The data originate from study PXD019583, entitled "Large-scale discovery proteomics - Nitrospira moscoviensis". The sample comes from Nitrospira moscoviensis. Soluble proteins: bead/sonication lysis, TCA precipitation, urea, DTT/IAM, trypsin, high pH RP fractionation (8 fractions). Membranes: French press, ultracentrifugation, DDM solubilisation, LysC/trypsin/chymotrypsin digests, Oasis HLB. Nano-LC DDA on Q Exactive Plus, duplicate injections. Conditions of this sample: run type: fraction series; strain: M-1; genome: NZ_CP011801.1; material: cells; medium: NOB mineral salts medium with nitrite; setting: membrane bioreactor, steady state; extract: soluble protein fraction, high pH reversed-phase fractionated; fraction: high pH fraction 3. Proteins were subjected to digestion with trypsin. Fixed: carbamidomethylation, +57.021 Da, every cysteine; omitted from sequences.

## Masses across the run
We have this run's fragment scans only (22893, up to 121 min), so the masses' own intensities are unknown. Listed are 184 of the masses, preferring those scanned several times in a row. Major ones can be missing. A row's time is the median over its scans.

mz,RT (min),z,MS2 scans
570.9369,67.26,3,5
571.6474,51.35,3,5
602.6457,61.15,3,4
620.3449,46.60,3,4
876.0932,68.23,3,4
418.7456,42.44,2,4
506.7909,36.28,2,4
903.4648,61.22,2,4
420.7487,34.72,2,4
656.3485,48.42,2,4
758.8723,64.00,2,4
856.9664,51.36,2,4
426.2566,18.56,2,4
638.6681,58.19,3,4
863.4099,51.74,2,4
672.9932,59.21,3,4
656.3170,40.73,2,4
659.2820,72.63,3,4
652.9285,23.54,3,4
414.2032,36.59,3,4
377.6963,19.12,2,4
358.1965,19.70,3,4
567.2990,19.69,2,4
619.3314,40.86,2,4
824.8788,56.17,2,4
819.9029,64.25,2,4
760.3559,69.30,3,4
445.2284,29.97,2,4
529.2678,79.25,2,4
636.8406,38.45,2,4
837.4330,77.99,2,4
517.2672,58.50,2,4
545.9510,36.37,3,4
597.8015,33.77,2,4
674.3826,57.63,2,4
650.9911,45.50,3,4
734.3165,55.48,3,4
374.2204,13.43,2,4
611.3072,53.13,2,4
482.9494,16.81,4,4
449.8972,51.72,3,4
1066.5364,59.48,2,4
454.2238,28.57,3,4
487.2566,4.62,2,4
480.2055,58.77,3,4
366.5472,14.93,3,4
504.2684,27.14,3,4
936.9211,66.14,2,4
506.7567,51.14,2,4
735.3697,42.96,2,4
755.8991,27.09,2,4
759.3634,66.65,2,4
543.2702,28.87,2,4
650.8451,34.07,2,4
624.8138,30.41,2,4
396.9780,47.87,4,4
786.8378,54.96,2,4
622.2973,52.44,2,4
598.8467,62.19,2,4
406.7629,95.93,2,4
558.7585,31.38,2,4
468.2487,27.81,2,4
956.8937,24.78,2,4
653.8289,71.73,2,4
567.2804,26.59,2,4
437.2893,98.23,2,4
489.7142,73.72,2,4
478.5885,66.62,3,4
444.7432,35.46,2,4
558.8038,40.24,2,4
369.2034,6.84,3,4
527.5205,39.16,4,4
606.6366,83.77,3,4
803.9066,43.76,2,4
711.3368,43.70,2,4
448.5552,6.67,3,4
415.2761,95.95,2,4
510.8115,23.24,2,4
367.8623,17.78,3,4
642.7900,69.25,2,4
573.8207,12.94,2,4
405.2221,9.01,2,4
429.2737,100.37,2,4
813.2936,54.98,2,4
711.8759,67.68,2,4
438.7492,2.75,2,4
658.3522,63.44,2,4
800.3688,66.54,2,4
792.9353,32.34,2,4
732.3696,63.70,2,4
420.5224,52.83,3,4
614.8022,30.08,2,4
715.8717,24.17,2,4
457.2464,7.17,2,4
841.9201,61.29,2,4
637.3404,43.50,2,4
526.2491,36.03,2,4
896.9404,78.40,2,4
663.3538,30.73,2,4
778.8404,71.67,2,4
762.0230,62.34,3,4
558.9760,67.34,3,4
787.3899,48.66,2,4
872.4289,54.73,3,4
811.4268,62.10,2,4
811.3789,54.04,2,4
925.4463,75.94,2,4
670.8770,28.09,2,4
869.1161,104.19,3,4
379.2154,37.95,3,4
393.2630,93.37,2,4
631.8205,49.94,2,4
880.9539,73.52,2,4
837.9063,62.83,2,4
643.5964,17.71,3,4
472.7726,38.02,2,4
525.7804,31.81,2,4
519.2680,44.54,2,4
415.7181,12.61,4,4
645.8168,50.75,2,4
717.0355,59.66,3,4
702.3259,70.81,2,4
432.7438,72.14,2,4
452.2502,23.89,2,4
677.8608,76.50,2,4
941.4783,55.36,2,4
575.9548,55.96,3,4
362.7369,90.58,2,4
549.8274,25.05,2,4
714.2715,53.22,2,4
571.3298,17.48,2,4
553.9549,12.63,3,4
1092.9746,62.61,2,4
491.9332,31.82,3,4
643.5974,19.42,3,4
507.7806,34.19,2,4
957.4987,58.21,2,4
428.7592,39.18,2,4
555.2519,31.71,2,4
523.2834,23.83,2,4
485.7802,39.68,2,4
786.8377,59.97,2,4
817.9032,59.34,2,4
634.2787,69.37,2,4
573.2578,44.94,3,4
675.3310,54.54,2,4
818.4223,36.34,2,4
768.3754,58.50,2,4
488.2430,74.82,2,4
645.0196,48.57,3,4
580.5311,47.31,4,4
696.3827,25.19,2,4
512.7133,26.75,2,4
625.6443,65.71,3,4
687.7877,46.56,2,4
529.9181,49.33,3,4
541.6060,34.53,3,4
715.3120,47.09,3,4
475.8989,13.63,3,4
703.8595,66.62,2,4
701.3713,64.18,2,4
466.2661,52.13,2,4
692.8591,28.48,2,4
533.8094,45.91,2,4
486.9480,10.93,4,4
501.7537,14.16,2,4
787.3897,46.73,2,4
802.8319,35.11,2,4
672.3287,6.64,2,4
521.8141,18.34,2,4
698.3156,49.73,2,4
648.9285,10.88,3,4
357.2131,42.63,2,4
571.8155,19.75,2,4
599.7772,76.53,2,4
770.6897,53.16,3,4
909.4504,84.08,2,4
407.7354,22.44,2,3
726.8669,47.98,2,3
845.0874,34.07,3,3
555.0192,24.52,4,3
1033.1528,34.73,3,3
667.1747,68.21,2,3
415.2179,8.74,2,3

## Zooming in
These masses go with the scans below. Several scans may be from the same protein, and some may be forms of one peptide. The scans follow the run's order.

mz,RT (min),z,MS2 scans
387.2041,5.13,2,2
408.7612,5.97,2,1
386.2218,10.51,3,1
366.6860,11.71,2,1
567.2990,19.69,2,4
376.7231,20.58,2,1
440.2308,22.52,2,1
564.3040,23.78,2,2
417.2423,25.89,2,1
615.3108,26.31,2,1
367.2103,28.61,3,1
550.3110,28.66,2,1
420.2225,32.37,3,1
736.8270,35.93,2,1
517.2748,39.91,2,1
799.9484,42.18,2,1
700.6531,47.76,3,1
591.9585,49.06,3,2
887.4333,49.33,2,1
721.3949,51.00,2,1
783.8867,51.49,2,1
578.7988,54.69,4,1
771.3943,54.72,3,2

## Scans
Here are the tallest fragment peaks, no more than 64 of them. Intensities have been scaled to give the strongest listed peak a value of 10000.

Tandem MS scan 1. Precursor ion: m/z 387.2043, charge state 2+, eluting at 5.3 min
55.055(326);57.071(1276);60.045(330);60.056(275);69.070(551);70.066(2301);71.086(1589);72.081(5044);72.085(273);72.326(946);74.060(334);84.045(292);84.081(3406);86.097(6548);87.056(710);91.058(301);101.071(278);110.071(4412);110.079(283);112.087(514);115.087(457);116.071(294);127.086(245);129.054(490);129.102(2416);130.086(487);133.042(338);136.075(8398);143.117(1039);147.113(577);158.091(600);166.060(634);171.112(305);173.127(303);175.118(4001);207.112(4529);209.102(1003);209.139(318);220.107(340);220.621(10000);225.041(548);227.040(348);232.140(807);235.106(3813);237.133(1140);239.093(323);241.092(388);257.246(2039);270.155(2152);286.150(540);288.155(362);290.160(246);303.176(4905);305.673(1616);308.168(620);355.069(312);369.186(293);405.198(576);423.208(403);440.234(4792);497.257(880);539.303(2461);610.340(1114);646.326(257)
Interpreted peaks:
* 175.118 = y_1
* 232.140 = y_2
* 303.176 = y_3
* 440.234 = y_4
* 220.621 = y_4 2+
* 539.303 = y_5
* 270.155 = y_5 2+
* 610.340 = y_6
* 305.673 = y_6 2+
* 235.106 = b_2
* 158.091 = y_1-NH3
* 286.150 = y_3-NH3
* 423.208 = y_4-NH3
* 207.112 = a_2
* 143.117 = int. AV-CO
* 171.112 = int. AV
* 209.102 = int. HA
* 209.139 = int. VH-CO
* 237.133 = int. VH
* 308.168 = int. AVH
* 72.081 = imm V
* 110.071 = imm H
* 112.087 = imm R-NH3
* 136.075 = imm Y
First choice: YAVHAGR
Probability: 99%
Source protein: Thiazole synthase (thiG, A0A0K2GH65)

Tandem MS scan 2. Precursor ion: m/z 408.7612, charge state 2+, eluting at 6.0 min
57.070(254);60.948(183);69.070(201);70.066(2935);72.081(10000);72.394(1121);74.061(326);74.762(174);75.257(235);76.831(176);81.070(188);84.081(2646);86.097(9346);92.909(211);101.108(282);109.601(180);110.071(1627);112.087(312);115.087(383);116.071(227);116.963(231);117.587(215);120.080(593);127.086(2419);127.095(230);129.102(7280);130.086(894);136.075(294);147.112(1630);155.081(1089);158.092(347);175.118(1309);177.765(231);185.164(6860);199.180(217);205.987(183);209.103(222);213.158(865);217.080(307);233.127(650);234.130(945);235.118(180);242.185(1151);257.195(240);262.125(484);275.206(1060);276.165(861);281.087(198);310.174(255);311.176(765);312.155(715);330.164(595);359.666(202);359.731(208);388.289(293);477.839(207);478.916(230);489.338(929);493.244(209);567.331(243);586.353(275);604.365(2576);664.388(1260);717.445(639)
Interpreted peaks:
* 147.112 = y_1
* 275.206 = y_2
* 388.289 = y_3
* 489.338 = y_4
* 604.365 = y_5
* 717.445 = y_6
* 213.158 = b_2
* 129.102 = y_1-H2O
* 130.086 = y_1-NH3
* 257.195 = y_2-H2O
* 586.353 = y_5-H2O
* 310.174 = b_3-H2O
* 185.164 = a_2
* 217.080 = int. DT
* 242.185 = int. LK
* 312.155 = int. IDT-H2O
* 330.164 = int. IDT
* 72.081 = imm V
* 74.061 = imm T
* 84.081 = imm K-NH3
* 86.097 = imm L/I
* 101.108 = imm K
First choice: VIDTLKK
Probability: 99%
Source protein: Acetoacetate metabolism regulatory protein AtoC (atoC, A0A0K2GID8)

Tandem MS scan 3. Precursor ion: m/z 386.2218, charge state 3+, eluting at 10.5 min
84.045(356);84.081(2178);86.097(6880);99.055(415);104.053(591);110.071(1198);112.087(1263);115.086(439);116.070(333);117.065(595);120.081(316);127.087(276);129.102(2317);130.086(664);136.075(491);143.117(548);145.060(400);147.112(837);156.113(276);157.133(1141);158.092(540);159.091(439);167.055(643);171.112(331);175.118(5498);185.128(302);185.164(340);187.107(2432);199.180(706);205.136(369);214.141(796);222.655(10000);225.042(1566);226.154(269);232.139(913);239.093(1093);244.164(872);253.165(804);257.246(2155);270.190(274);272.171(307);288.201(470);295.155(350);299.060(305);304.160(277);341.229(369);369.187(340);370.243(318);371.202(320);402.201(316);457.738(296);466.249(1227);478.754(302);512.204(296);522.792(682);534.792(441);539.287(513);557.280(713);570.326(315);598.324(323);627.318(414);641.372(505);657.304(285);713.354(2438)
Interpreted peaks:
* 175.118 = y_1
* 222.655 = y_3 2+
* 185.128 = b_2
* 341.229 = b_3
* 598.324 = b_5
* 713.354 = b_6
* 158.092 = y_1-NH3
* 214.141 = y_3-NH3 2+
* 534.792 = y_8-NH3 2+
* 157.133 = a_2
* 270.190 = int. LR
* 84.045 = imm E-H2O
* 86.097 = imm L/I
* 112.087 = imm R-NH3
First choice: ALRQEDLRR
Probability: 95%
Source protein: Acetoacetate metabolism regulatory protein AtoC (atoC, A0A0K2GID8)

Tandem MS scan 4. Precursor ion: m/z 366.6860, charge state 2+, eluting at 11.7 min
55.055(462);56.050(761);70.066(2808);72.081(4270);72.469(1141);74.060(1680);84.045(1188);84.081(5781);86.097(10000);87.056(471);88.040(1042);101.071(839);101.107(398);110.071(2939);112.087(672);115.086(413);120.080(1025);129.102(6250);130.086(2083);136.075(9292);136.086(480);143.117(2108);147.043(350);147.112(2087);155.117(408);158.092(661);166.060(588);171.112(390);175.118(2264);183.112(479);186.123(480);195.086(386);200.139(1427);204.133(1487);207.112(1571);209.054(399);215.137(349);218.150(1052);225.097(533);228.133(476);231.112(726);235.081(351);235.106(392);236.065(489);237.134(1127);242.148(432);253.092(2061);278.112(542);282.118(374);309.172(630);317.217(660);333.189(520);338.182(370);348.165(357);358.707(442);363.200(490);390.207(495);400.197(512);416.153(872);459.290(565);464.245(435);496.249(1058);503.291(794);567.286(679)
Interpreted peaks: nothing assigned
First choice: unassigned

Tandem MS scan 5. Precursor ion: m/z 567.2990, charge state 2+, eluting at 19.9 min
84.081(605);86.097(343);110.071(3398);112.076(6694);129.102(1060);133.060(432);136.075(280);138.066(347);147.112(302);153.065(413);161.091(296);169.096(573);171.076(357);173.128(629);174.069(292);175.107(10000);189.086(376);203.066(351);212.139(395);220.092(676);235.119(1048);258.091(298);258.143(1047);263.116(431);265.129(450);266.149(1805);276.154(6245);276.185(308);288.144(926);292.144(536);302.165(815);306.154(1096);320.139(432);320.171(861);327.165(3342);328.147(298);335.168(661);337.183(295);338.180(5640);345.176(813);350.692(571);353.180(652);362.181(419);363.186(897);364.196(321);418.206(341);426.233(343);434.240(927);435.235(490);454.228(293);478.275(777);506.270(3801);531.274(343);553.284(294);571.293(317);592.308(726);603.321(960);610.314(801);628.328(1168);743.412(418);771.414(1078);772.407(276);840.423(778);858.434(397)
Interpreted peaks: nothing assigned
First choice: unknown

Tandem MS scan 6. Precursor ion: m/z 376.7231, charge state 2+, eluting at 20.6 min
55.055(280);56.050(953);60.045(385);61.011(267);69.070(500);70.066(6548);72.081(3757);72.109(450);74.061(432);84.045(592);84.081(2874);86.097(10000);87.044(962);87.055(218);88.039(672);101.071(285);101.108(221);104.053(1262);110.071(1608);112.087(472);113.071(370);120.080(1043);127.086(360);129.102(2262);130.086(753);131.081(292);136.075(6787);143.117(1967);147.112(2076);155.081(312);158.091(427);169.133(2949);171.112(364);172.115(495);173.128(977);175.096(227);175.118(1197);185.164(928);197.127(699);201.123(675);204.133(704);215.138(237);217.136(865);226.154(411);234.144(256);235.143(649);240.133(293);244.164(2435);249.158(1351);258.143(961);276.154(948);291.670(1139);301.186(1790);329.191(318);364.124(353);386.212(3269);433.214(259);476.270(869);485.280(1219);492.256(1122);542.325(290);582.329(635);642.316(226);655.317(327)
Interpreted peaks:
* 175.118 = y_1
* 329.191 = y_3
* 386.212 = y_4
* 485.280 = y_5
* 582.329 = y_6
* 291.670 = y_6 2+
* 171.112 = b_2
* 158.091 = y_1-NH3
* 143.117 = a_2
* 70.066 = imm P
* 72.081 = imm V
* 86.097 = imm L/I
* 112.087 = imm R-NH3
First choice: GIPVGPGR
Probability: 98%
Source protein: DNA polymerase III subunit alpha (dnaE, A0A0K2GC83)

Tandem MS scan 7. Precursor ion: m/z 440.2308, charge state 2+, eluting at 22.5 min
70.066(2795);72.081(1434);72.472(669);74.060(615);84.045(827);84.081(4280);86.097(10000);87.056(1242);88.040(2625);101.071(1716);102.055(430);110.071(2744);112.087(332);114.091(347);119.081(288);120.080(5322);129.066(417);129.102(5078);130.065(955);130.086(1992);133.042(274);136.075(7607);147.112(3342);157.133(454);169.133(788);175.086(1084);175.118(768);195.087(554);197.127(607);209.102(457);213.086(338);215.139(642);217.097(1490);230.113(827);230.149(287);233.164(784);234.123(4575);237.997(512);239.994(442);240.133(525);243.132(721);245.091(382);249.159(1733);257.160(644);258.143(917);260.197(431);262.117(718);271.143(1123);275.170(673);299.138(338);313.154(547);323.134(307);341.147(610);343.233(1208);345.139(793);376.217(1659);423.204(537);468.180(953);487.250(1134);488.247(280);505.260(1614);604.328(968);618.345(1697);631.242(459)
Interpreted peaks:
* 147.112 = y_1
* 275.170 = y_2
* 376.217 = y_3
* 505.260 = y_4
* 618.345 = y_5
* 262.117 = b_2
* 129.102 = y_1-H2O
* 130.086 = y_1-NH3
* 257.160 = y_2-H2O
* 258.143 = y_2-NH3
* 487.250 = y_4-H2O
* 245.091 = b_2-NH3
* 87.056 = a_1
* 234.123 = a_2
* 74.060 = imm T
* 84.045 = imm E-H2O
* 84.081 = imm K-NH3
* 86.097 = imm L/I
* 101.071 = imm Q
* 102.055 = imm E
* 120.080 = imm F
First choice: NFLETQK
Probability: 99%
Source protein: Thiazole synthase (thiG, A0A0K2GH65)

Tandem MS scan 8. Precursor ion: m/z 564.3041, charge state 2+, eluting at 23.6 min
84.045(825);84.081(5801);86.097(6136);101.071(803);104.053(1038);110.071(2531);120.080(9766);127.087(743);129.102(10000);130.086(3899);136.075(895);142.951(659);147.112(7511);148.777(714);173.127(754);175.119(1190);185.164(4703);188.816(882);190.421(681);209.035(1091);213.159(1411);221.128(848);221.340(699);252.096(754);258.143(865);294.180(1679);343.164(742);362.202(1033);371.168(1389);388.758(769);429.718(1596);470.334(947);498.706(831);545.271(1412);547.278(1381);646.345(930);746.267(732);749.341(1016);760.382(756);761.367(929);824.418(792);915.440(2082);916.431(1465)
Interpreted peaks:
* 147.112 = y_1
* 362.202 = y_3
* 547.278 = y_5
* 646.345 = y_6
* 761.367 = y_7
* 429.718 = y_8 2+
* 915.440 = y_9
* 213.159 = b_2
* 129.102 = y_1-H2O
* 130.086 = y_1-NH3
* 258.143 = y_2-NH3
* 185.164 = a_2
* 84.045 = imm Q-NH3
* 84.081 = imm K-NH3
* 86.097 = imm L/I
* 101.071 = imm Q
First choice: VLGPDVNASQK
Probability: 99%
Source protein: DNA polymerase III subunit alpha (dnaE, A0A0K2GC83)

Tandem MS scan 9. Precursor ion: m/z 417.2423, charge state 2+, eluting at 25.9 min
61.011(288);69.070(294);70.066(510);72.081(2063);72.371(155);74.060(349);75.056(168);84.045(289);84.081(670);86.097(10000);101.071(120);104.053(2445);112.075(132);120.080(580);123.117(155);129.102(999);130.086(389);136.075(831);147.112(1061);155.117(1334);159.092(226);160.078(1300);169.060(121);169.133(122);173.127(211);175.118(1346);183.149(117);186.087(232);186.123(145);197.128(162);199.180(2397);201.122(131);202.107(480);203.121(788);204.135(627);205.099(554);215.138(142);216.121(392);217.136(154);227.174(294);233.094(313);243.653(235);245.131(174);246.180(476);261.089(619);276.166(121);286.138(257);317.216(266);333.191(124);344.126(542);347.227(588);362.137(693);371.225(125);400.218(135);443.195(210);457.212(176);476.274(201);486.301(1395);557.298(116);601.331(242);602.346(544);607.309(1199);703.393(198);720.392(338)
Interpreted peaks:
* 147.112 = y_1
* 246.180 = y_2
* 347.227 = y_3
* 476.274 = y_4
* 607.309 = y_5
* 720.392 = y_6
* 227.174 = b_2
* 129.102 = y_1-H2O
* 130.086 = y_1-NH3
* 199.180 = a_2
* 173.127 = int. TV-CO
* 201.122 = int. TV
* 217.136 = int. IM-CO
* 233.094 = int. ME-CO
* 245.131 = int. IM
* 261.089 = int. ME
* 344.126 = int. MET-H2O
* 362.137 = int. MET
* 72.081 = imm V
* 74.060 = imm T
* 84.045 = imm E-H2O
* 84.081 = imm K-NH3
* 86.097 = imm L/I
* 104.053 = imm M
First choice: IIMETVK
Probability: 99%
Source protein: Thiazole synthase (thiG, A0A0K2GH65)

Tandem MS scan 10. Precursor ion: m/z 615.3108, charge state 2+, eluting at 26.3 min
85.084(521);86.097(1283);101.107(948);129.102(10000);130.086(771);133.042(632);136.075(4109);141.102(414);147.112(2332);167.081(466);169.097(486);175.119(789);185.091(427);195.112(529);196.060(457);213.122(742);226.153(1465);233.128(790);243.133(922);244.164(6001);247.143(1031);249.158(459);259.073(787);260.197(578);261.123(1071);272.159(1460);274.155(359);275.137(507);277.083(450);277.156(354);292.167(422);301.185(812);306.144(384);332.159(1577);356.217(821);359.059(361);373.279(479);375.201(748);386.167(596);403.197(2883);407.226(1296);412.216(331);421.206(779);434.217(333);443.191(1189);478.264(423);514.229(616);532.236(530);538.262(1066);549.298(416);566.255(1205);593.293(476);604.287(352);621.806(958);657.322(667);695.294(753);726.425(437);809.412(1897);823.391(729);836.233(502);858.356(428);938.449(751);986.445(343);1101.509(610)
Interpreted peaks:
* 147.112 = y_1
* 244.164 = y_2
* 407.226 = y_3
* 478.264 = y_4
* 549.298 = y_5
* 809.412 = y_7
* 938.449 = y_8
* 1101.509 = y_9
* 292.167 = b_2
* 421.206 = b_3
* 823.391 = b_7
* 986.445 = b_8
* 129.102 = y_1-H2O
* 130.086 = y_1-NH3
* 226.153 = y_2-H2O
* 274.155 = b_2-H2O
* 275.137 = b_2-NH3
* 403.197 = b_3-H2O
* 332.159 = b_5-H2O 2+
* 101.107 = a_1
* 233.128 = int. PY-CO
* 261.123 = int. PY
* 306.144 = int. YAA
* 566.255 = int. PYAAY
* 136.075 = imm Y
First choice: KYEPYAAYPK
Probability: 99%
Source protein: NADH-quinone oxidoreductase subunit D (nuoD, A0A0K2G6W7)

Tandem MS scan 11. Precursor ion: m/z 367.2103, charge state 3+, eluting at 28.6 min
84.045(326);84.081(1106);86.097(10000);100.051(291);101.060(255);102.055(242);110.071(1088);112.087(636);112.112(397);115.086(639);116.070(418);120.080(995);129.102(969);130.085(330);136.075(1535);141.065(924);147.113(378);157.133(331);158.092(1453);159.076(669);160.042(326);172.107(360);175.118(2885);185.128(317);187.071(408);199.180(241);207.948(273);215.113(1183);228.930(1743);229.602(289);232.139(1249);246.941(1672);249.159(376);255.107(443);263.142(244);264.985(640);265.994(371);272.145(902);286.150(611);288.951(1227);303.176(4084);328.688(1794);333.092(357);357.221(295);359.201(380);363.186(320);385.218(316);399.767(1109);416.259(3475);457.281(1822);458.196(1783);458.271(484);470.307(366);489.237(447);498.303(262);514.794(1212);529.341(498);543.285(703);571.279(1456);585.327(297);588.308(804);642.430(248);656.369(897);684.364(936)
Interpreted peaks:
* 175.118 = y_1
* 232.139 = y_2
* 303.176 = y_3
* 416.259 = y_4
* 529.341 = y_5
* 642.430 = y_6
* 399.767 = y_7 2+
* 457.281 = y_8 2+
* 514.794 = y_9 2+
* 187.071 = b_2
* 458.196 = b_4
* 229.602 = b_4 2+
* 571.279 = b_5
* 684.364 = b_6
* 158.092 = y_1-NH3
* 215.113 = y_2-NH3
* 159.076 = a_2
* 543.285 = a_5
* 656.369 = a_6
* 157.133 = int. IA-CO
* 185.128 = int. IA
* 385.218 = int. DRL
* 498.303 = int. DRLI
* 86.097 = imm L/I
* 112.087 = imm R-NH3
First choice: ADDRLIIAGR
Probability: 99%
Source protein: Thiazole synthase (thiG, A0A0K2GH65)

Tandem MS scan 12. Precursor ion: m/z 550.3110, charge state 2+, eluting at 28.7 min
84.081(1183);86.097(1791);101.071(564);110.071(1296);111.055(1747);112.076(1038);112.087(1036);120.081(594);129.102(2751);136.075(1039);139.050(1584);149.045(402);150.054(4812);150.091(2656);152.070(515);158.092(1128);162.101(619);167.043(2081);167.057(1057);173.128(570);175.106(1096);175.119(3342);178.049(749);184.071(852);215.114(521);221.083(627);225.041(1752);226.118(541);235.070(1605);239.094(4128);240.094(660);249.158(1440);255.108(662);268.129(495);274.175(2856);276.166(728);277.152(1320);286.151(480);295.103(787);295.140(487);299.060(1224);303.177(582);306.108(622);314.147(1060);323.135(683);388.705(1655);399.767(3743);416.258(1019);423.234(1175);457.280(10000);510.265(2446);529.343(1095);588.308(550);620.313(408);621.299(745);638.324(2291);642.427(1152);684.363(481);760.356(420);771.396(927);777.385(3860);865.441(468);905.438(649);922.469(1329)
Same neutral mass as scan 11, in a different charge state and at about the same time. The peaks in common include that scan's b_6, y_1, y_3, y_4, y_5, y_6, y_7 2+ and y_8 2+.
Interpreted peaks:
* 175.119 = y_1
* 303.177 = y_3
* 416.258 = y_4
* 529.343 = y_5
* 642.427 = y_6
* 399.767 = y_7 2+
* 457.280 = y_8 2+
* 684.363 = b_6
* 158.092 = y_1-NH3
* 215.114 = y_2-NH3
* 86.097 = imm L/I
* 112.087 = imm R-NH3
First choice: ADDRLIIAGR
Probability: 99%
Source protein: Thiazole synthase (thiG, A0A0K2GH65)

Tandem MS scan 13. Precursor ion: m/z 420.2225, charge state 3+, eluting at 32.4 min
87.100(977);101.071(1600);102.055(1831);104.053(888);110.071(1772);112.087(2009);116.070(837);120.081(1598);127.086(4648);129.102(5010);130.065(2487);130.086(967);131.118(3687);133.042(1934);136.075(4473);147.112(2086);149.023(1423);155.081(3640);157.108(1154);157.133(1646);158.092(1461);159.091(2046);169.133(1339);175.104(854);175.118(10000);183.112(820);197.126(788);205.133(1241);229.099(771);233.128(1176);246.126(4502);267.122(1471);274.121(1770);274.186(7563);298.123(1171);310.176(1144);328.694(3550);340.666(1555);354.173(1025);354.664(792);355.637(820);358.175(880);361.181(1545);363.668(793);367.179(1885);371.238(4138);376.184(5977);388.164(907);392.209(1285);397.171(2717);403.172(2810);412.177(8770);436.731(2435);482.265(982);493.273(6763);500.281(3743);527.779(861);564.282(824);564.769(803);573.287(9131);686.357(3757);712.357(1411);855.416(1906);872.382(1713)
Interpreted peaks:
* 175.118 = y_1
* 274.186 = y_2
* 500.281 = y_4
* 328.694 = y_5 2+
* 436.731 = y_7 2+
* 493.273 = y_8 2+
* 573.287 = y_9 2+
* 274.121 = b_2
* 157.108 = y_1-H2O
* 158.092 = y_1-NH3
* 482.265 = y_4-H2O
* 564.282 = y_9-H2O 2+
* 564.769 = y_9-NH3 2+
* 246.126 = a_2
* 102.055 = imm E
* 112.087 = imm R-NH3
* 133.042 = imm C(cam)
First choice: ICLTDRPEVR
Probability: 99%
Source protein: DNA polymerase III subunit alpha (dnaE, A0A0K2GC83)

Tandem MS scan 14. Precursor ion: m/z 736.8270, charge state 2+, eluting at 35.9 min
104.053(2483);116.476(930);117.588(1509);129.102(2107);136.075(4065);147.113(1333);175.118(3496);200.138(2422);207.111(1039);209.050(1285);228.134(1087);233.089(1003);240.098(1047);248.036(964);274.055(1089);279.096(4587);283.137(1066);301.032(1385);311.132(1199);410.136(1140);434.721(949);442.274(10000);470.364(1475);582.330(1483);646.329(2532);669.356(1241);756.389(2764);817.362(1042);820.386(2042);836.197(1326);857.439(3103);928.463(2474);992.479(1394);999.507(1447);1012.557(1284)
Interpreted peaks:
* 175.118 = y_1
* 646.329 = y_5
* 820.386 = y_7
* 992.479 = y_9
* 279.096 = b_2
* 410.136 = b_3
* 582.330 = y_5-CH4SO
* 857.439 = y_8-CH4SO
* 104.053 = imm M
* 136.075 = imm Y
First choice: YDMAATSSPVM(ox)QR
Probability: 99%
Source protein: Acetoacetate metabolism regulatory protein AtoC (atoC, A0A0K2GID8)

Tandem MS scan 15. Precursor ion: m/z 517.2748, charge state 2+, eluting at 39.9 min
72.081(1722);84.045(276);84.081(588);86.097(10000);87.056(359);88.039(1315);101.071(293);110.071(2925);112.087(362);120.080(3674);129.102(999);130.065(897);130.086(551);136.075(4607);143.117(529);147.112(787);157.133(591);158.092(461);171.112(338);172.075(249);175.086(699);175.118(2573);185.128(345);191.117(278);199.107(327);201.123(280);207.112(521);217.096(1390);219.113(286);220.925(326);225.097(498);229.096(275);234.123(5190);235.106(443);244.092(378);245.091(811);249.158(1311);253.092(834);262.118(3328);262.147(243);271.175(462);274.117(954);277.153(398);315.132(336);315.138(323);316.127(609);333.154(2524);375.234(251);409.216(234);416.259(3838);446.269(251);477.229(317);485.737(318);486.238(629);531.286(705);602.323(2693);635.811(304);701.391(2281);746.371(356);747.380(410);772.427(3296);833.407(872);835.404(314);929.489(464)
Interpreted peaks:
* 175.118 = y_1
* 416.259 = y_4
* 531.286 = y_5
* 602.323 = y_6
* 701.391 = y_7
* 772.427 = y_8
* 262.118 = b_2
* 333.154 = b_3
* 158.092 = y_1-NH3
* 271.175 = y_2-NH3
* 245.091 = b_2-NH3
* 316.127 = b_3-NH3
* 486.238 = b_5-NH3
* 87.056 = a_1
* 234.123 = a_2
* 143.117 = int. AV-CO
* 157.133 = int. AI-CO
* 171.112 = int. AV
* 185.128 = int. AI
* 191.117 = int. FA-CO
* 219.113 = int. FA
* 244.092 = int. ADG
* 72.081 = imm V
* 86.097 = imm L/I
* 88.039 = imm D
* 112.087 = imm R-NH3
* 120.080 = imm F
First choice: NFAVADGAIR
Probability: 99%
Source protein: DNA polymerase III subunit alpha (dnaE, A0A0K2GC83)
Another precursor seems to contribute: IYALDHSNDAALSR [z=3] - y_2 262.147, b_2 277.153, y_3 375.234, y_4 446.269, y_7 746.371, y_8 833.407

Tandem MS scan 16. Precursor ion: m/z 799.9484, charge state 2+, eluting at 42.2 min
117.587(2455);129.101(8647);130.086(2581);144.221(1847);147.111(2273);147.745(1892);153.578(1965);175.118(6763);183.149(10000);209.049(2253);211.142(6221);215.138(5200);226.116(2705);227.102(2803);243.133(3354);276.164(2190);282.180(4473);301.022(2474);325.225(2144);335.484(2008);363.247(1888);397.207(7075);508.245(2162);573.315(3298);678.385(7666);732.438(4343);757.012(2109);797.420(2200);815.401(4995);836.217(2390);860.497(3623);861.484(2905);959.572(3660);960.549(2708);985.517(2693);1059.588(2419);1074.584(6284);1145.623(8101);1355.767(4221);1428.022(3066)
Interpreted peaks:
* 175.118 = y_1
* 732.438 = y_6
* 860.497 = y_7
* 959.572 = y_8
* 1074.584 = y_9
* 1145.623 = y_10
* 573.315 = y_10 2+
* 1355.767 = y_12
* 678.385 = y_12 2+
* 243.133 = b_2
* 215.138 = a_2
* 282.180 = int. PLA
* 397.207 = int. PLAD
First choice: IEPLADVQTQSIKR via the M+1 peak
Probability: 99%
Source protein: DNA polymerase III subunit alpha (dnaE, A0A0K2GC83)

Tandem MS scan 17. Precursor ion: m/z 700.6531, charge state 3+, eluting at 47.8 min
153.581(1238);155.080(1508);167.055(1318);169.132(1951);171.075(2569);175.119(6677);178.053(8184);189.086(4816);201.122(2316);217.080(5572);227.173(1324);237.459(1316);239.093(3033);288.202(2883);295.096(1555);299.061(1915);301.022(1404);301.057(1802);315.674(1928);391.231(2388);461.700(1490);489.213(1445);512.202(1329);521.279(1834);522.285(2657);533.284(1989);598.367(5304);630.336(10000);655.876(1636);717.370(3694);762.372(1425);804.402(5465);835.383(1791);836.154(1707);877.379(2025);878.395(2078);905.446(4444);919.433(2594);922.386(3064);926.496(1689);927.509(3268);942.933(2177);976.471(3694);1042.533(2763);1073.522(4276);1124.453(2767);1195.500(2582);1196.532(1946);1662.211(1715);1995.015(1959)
Interpreted peaks:
* 175.119 = y_1
* 533.284 = y_4
* 630.336 = y_5
* 315.674 = y_5 2+
* 717.370 = y_6
* 804.402 = y_7
* 905.446 = y_8
* 976.471 = y_9
* 835.383 = y_15 2+
* 217.080 = b_2
* 922.386 = b_8
* 461.700 = b_8 2+
* 1124.453 = b_10
* 1195.500 = b_11
* 189.086 = a_2
First choice: SEVDGRYDMAATSSPVMQR
Probability: 99%
Source protein: Acetoacetate metabolism regulatory protein AtoC (atoC, A0A0K2GID8)

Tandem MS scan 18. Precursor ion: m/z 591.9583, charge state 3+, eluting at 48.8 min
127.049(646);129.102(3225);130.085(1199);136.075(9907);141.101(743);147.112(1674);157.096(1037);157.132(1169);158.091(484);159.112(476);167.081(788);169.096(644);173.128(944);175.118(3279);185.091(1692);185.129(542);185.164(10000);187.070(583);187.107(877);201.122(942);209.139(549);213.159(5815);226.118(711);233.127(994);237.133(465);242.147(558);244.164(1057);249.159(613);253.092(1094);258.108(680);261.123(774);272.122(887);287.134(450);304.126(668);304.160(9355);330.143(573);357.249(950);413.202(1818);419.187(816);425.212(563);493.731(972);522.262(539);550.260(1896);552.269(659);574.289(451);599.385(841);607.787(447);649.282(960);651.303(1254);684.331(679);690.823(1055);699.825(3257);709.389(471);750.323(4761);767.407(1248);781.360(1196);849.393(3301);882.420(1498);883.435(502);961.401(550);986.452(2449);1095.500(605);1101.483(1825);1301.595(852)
Interpreted peaks:
* 175.118 = y_1
* 304.160 = y_2
* 419.187 = y_3
* 649.282 = y_5
* 750.323 = y_6
* 849.393 = y_7
* 986.452 = y_8
* 493.731 = y_8 2+
* 1101.483 = y_9
* 607.787 = y_10 2+
* 1301.595 = y_11
* 651.303 = y_11 2+
* 699.825 = y_12 2+
* 781.360 = y_13 2+
* 213.159 = b_2
* 158.091 = y_1-NH3
* 287.134 = y_2-NH3
* 690.823 = y_12-H2O 2+
* 185.164 = a_2
* 157.096 = int. PS-CO
* 167.081 = int. PS-H2O
* 173.128 = int. SI-CO
* 185.091 = int. PS
* 201.122 = int. SI
* 209.139 = int. HV-CO
* 233.127 = int. YP-CO
* 237.133 = int. HV
* 253.092 = int. DH
* 261.123 = int. YP
* 413.202 = int. PSID
* 550.260 = int. PSIDH
* 136.075 = imm Y
First choice: VLYPSIDHVTTEDER
Probability: 99%
Source protein: Hemerythrin-like domain-containing protein (NITMOv2_3944, A0A0K2GHI6)

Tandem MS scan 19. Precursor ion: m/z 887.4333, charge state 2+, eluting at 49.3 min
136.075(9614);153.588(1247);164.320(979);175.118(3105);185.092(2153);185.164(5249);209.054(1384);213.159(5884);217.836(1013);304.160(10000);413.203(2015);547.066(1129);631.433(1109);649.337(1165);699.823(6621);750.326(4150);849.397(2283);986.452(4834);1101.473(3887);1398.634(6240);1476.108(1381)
The same neutral mass as scan 18, at another charge and at about the same time. The peaks in common include scan 18's b_2, y_1, y_2, y_6, y_7, y_8, y_9 and y_12 2+.
Interpreted peaks:
* 175.118 = y_1
* 304.160 = y_2
* 750.326 = y_6
* 849.397 = y_7
* 986.452 = y_8
* 1101.473 = y_9
* 1398.634 = y_12
* 699.823 = y_12 2+
* 213.159 = b_2
* 185.164 = a_2
* 185.092 = int. PS
* 413.203 = int. PSID
* 136.075 = imm Y
First choice: VLYPSIDHVTTEDER
Probability: 99%
Source protein: Hemerythrin-like domain-containing protein (NITMOv2_3944, A0A0K2GHI6)

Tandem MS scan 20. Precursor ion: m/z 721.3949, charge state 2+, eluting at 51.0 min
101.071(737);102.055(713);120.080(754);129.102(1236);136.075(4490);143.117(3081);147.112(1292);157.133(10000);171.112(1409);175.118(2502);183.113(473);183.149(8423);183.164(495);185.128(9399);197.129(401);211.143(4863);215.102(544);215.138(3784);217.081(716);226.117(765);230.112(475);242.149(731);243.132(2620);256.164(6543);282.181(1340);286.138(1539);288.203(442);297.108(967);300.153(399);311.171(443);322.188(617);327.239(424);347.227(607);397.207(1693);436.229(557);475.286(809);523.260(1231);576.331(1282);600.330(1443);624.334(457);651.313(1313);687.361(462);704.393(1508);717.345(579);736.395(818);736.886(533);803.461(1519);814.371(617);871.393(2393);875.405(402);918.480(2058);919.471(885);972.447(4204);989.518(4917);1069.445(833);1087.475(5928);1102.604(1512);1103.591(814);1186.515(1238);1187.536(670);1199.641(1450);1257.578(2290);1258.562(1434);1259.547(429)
Interpreted peaks:
* 147.112 = y_1
* 347.227 = y_3
* 475.286 = y_4
* 576.331 = y_5
* 704.393 = y_6
* 803.461 = y_7
* 918.480 = y_8
* 989.518 = y_9
* 1102.604 = y_10
* 1199.641 = y_11
* 600.330 = y_11 2+
* 243.132 = b_2
* 129.102 = y_1-H2O
* 687.361 = y_6-NH3
* 215.138 = a_2
* 282.181 = int. PLA
* 286.138 = int. ADV
* 300.153 = int. LAD
* 397.207 = int. PLAD
* 624.334 = int. PLADVQ
* 101.071 = imm Q
* 102.055 = imm E
First choice: IEPLADVQTQSIK
Probability: 99%
Source protein: DNA polymerase III subunit alpha (dnaE, A0A0K2GC83)
Another precursor seems to contribute: AIAVDTGYQSNFR [z=2] - y_1 175.118, b_2 185.128, b_3 256.164, y_2 322.188, y_3 436.229, y_4 523.260, y_5 651.313, y_7 871.393, y_8 972.447, y_9 1087.475, y_11 1257.578

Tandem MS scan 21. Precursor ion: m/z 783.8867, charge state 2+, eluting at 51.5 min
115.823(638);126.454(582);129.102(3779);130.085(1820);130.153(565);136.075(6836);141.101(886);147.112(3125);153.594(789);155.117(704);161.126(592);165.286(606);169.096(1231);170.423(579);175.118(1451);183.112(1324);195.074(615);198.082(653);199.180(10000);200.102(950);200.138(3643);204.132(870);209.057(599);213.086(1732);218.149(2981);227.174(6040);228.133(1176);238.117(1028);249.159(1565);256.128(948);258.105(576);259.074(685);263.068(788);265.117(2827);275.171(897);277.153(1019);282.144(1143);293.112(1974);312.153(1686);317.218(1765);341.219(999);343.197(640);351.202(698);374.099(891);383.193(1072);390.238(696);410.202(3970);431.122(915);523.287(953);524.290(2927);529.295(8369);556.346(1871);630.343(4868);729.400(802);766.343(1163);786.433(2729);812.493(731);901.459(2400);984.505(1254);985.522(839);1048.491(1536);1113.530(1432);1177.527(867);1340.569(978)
Interpreted peaks:
* 147.112 = y_1
* 218.149 = y_2
* 317.218 = y_3
* 529.295 = y_5
* 630.343 = y_6
* 786.433 = y_8
* 901.459 = y_9
* 1048.491 = y_10
* 1177.527 = y_11
* 227.174 = b_2
* 390.238 = b_3
* 129.102 = y_1-H2O
* 130.085 = y_1-NH3
* 200.138 = y_2-H2O
* 1113.530 = y_11-CH4SO
* 199.180 = a_2
* 213.086 = int. PD
* 249.159 = int. LY-CO
* 263.068 = int. M(ox)D
* 265.117 = int. YE-CO
* 277.153 = int. LY
* 293.112 = int. YE
* 312.153 = int. PDV
* 383.193 = int. PDVA
* 136.075 = imm Y
First choice: ILYEM(ox)DGVTPDVAK
Probability: 99%
Source protein: Large ribosomal subunit protein uL16 (rplP, A0A0K2G9J2)

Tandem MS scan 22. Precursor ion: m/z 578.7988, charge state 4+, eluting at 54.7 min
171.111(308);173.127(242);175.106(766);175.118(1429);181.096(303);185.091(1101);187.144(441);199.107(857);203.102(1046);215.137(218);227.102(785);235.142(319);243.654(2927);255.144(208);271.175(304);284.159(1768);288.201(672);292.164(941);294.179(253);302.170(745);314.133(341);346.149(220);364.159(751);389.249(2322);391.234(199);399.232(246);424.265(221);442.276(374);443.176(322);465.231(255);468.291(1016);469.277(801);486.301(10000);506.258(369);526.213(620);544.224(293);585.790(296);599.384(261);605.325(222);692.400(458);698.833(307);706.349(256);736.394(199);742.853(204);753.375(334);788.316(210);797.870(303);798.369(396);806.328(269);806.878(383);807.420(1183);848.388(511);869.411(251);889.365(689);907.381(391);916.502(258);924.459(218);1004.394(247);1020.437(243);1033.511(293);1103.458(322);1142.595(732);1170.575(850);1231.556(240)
Interpreted peaks:
* 175.118 = y_1
* 288.201 = y_2
* 389.249 = y_3
* 486.301 = y_4
* 243.654 = y_4 2+
* 599.384 = y_5
* 916.502 = y_8
* 1142.595 = y_10
* 753.375 = y_13 2+
* 203.102 = b_2
* 302.170 = b_3
* 465.231 = b_4
* 692.400 = b_6
* 807.420 = b_7
* 1033.511 = b_9
* 1170.575 = b_10
* 585.790 = b_10 2+
* 698.833 = b_12 2+
* 806.878 = b_14 2+
* 271.175 = y_2-NH3
* 468.291 = y_4-H2O
* 469.277 = y_4-NH3
* 235.142 = y_4-NH3 2+
* 185.091 = b_2-H2O
* 284.159 = b_3-H2O
* 797.870 = b_14-H2O 2+
* 798.369 = b_14-NH3 2+
* 848.388 = b_15-H2O 2+
* 175.106 = a_2
* 171.111 = int. PT-CO
* 181.096 = int. PT-H2O
* 187.144 = int. TL-CO
* 199.107 = int. PT
* 215.137 = int. TL
* 227.102 = int. PE
* 292.164 = int. YK
* 314.133 = int. PES
* 346.149 = int. PEH-H2O
* 364.159 = int. PEH
* 391.234 = int. VYK
* 443.176 = int. PESE
* 506.258 = int. YKVD
* 544.224 = int. PESET
First choice: TTVYKVDPEHPESETLPTLR
Probability: 99%
Source protein: NADH-quinone oxidoreductase subunit D (nuoD, A0A0K2G6W7)

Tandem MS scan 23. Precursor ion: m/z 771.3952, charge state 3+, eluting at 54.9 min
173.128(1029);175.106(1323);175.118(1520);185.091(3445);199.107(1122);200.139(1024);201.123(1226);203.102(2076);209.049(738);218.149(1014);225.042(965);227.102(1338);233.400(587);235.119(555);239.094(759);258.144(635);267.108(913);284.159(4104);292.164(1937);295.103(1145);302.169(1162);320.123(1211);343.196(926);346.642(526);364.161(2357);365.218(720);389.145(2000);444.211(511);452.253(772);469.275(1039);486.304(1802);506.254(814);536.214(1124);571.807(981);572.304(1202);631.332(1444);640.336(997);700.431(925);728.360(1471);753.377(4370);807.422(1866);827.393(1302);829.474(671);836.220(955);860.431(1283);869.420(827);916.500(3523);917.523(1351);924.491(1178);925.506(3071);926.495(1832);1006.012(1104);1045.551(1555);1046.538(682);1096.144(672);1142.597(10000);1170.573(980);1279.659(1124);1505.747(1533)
The same neutral mass as scan 22, at another charge and at about the same time. Recurring here: scan 22's b_3, b_7, b_10, y_1, y_4, y_8, y_10 and y_13 2+.
Interpreted peaks:
* 175.118 = y_1
* 486.304 = y_4
* 700.431 = y_6
* 829.474 = y_7
* 916.500 = y_8
* 1045.551 = y_9
* 1142.597 = y_10
* 571.807 = y_10 2+
* 1279.659 = y_11
* 640.336 = y_11 2+
* 1505.747 = y_13
* 753.377 = y_13 2+
* 860.431 = y_15 2+
* 924.491 = y_16 2+
* 1006.012 = y_17 2+
* 203.102 = b_2
* 302.169 = b_3
* 807.422 = b_7
* 1170.573 = b_10
* 469.275 = y_4-NH3
* 631.332 = y_11-H2O 2+
* 1046.538 = y_18-H2O 2+
* 185.091 = b_2-H2O
* 284.159 = b_3-H2O
* 175.106 = a_2
* 173.128 = int. TV-CO
* 199.107 = int. PT
* 201.123 = int. TV
* 227.102 = int. PE
* 235.119 = int. HP
* 267.108 = int. EH
* 292.164 = int. YK
* 343.196 = int. KVD
* 364.161 = int. PEH
* 572.304 = y_10 2+ iso1
First choice: TTVYKVDPEHPESETLPTLR
Probability: 99%
Source protein: NADH-quinone oxidoreductase subunit D (nuoD, A0A0K2G6W7)

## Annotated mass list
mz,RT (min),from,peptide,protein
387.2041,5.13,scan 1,YAVHAGR,thiG
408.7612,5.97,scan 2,VIDTLKK,atoC
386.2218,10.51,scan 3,ALRQEDLRR,atoC
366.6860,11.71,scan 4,unknown,-
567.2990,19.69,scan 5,unknown,-
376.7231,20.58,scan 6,GIPVGPGR,dnaE
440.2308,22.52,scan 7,NFLETQK,thiG
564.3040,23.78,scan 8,VLGPDVNASQK,dnaE
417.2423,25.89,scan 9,IIMETVK,thiG
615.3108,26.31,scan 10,KYEPYAAYPK,nuoD
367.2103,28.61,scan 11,ADDRLIIAGR,thiG
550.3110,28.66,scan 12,ADDRLIIAGR,thiG
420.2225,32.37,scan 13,ICLTDRPEVR,dnaE
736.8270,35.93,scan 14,YDMAATSSPVM(ox)QR,atoC
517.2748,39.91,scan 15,NFAVADGAIR,dnaE
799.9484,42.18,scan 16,IEPLADVQTQSIKR via the M+1 peak,dnaE
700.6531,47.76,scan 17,SEVDGRYDMAATSSPVMQR,atoC
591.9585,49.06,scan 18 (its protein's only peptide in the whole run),VLYPSIDHVTTEDER,Hemerythrin-like domain-containing protein (A0A0K2GHI6) (rests on one peptide)
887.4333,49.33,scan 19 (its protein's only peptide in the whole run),VLYPSIDHVTTEDER,Hemerythrin-like domain-containing protein (A0A0K2GHI6) (rests on one peptide)
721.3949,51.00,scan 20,IEPLADVQTQSIK,dnaE
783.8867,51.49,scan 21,ILYEM(ox)DGVTPDVAK,rplP
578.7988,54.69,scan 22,TTVYKVDPEHPESETLPTLR,nuoD
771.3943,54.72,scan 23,TTVYKVDPEHPESETLPTLR,nuoD

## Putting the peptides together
- Scans 1, 7, 9, 11 and 12: 4 peptides of Thiazole synthase (thiG, A0A0K2GH65). These scans cover residues 2-11, 26-32, 174-180 and 227-233 of its 257 residues.
- Scans 2, 3, 14 and 17: 4 peptides of Acetoacetate metabolism regulatory protein AtoC (atoC, A0A0K2GID8). These scans cover residues 117-125 and 132-157 of its 451 residues.
- Scans 6, 8, 13, 15, 16 and 20: 6 peptides of DNA polymerase III subunit alpha (dnaE, A0A0K2GC83). These scans cover residues 359-366, 805-825, 1064-1077 and 1080-1089 of its 1153 residues.
- Scans 10, 22 and 23: 2 peptides of NADH-quinone oxidoreductase subunit D (nuoD, A0A0K2G6W7). These scans cover residues 8-27 and 255-264 of its 414 residues.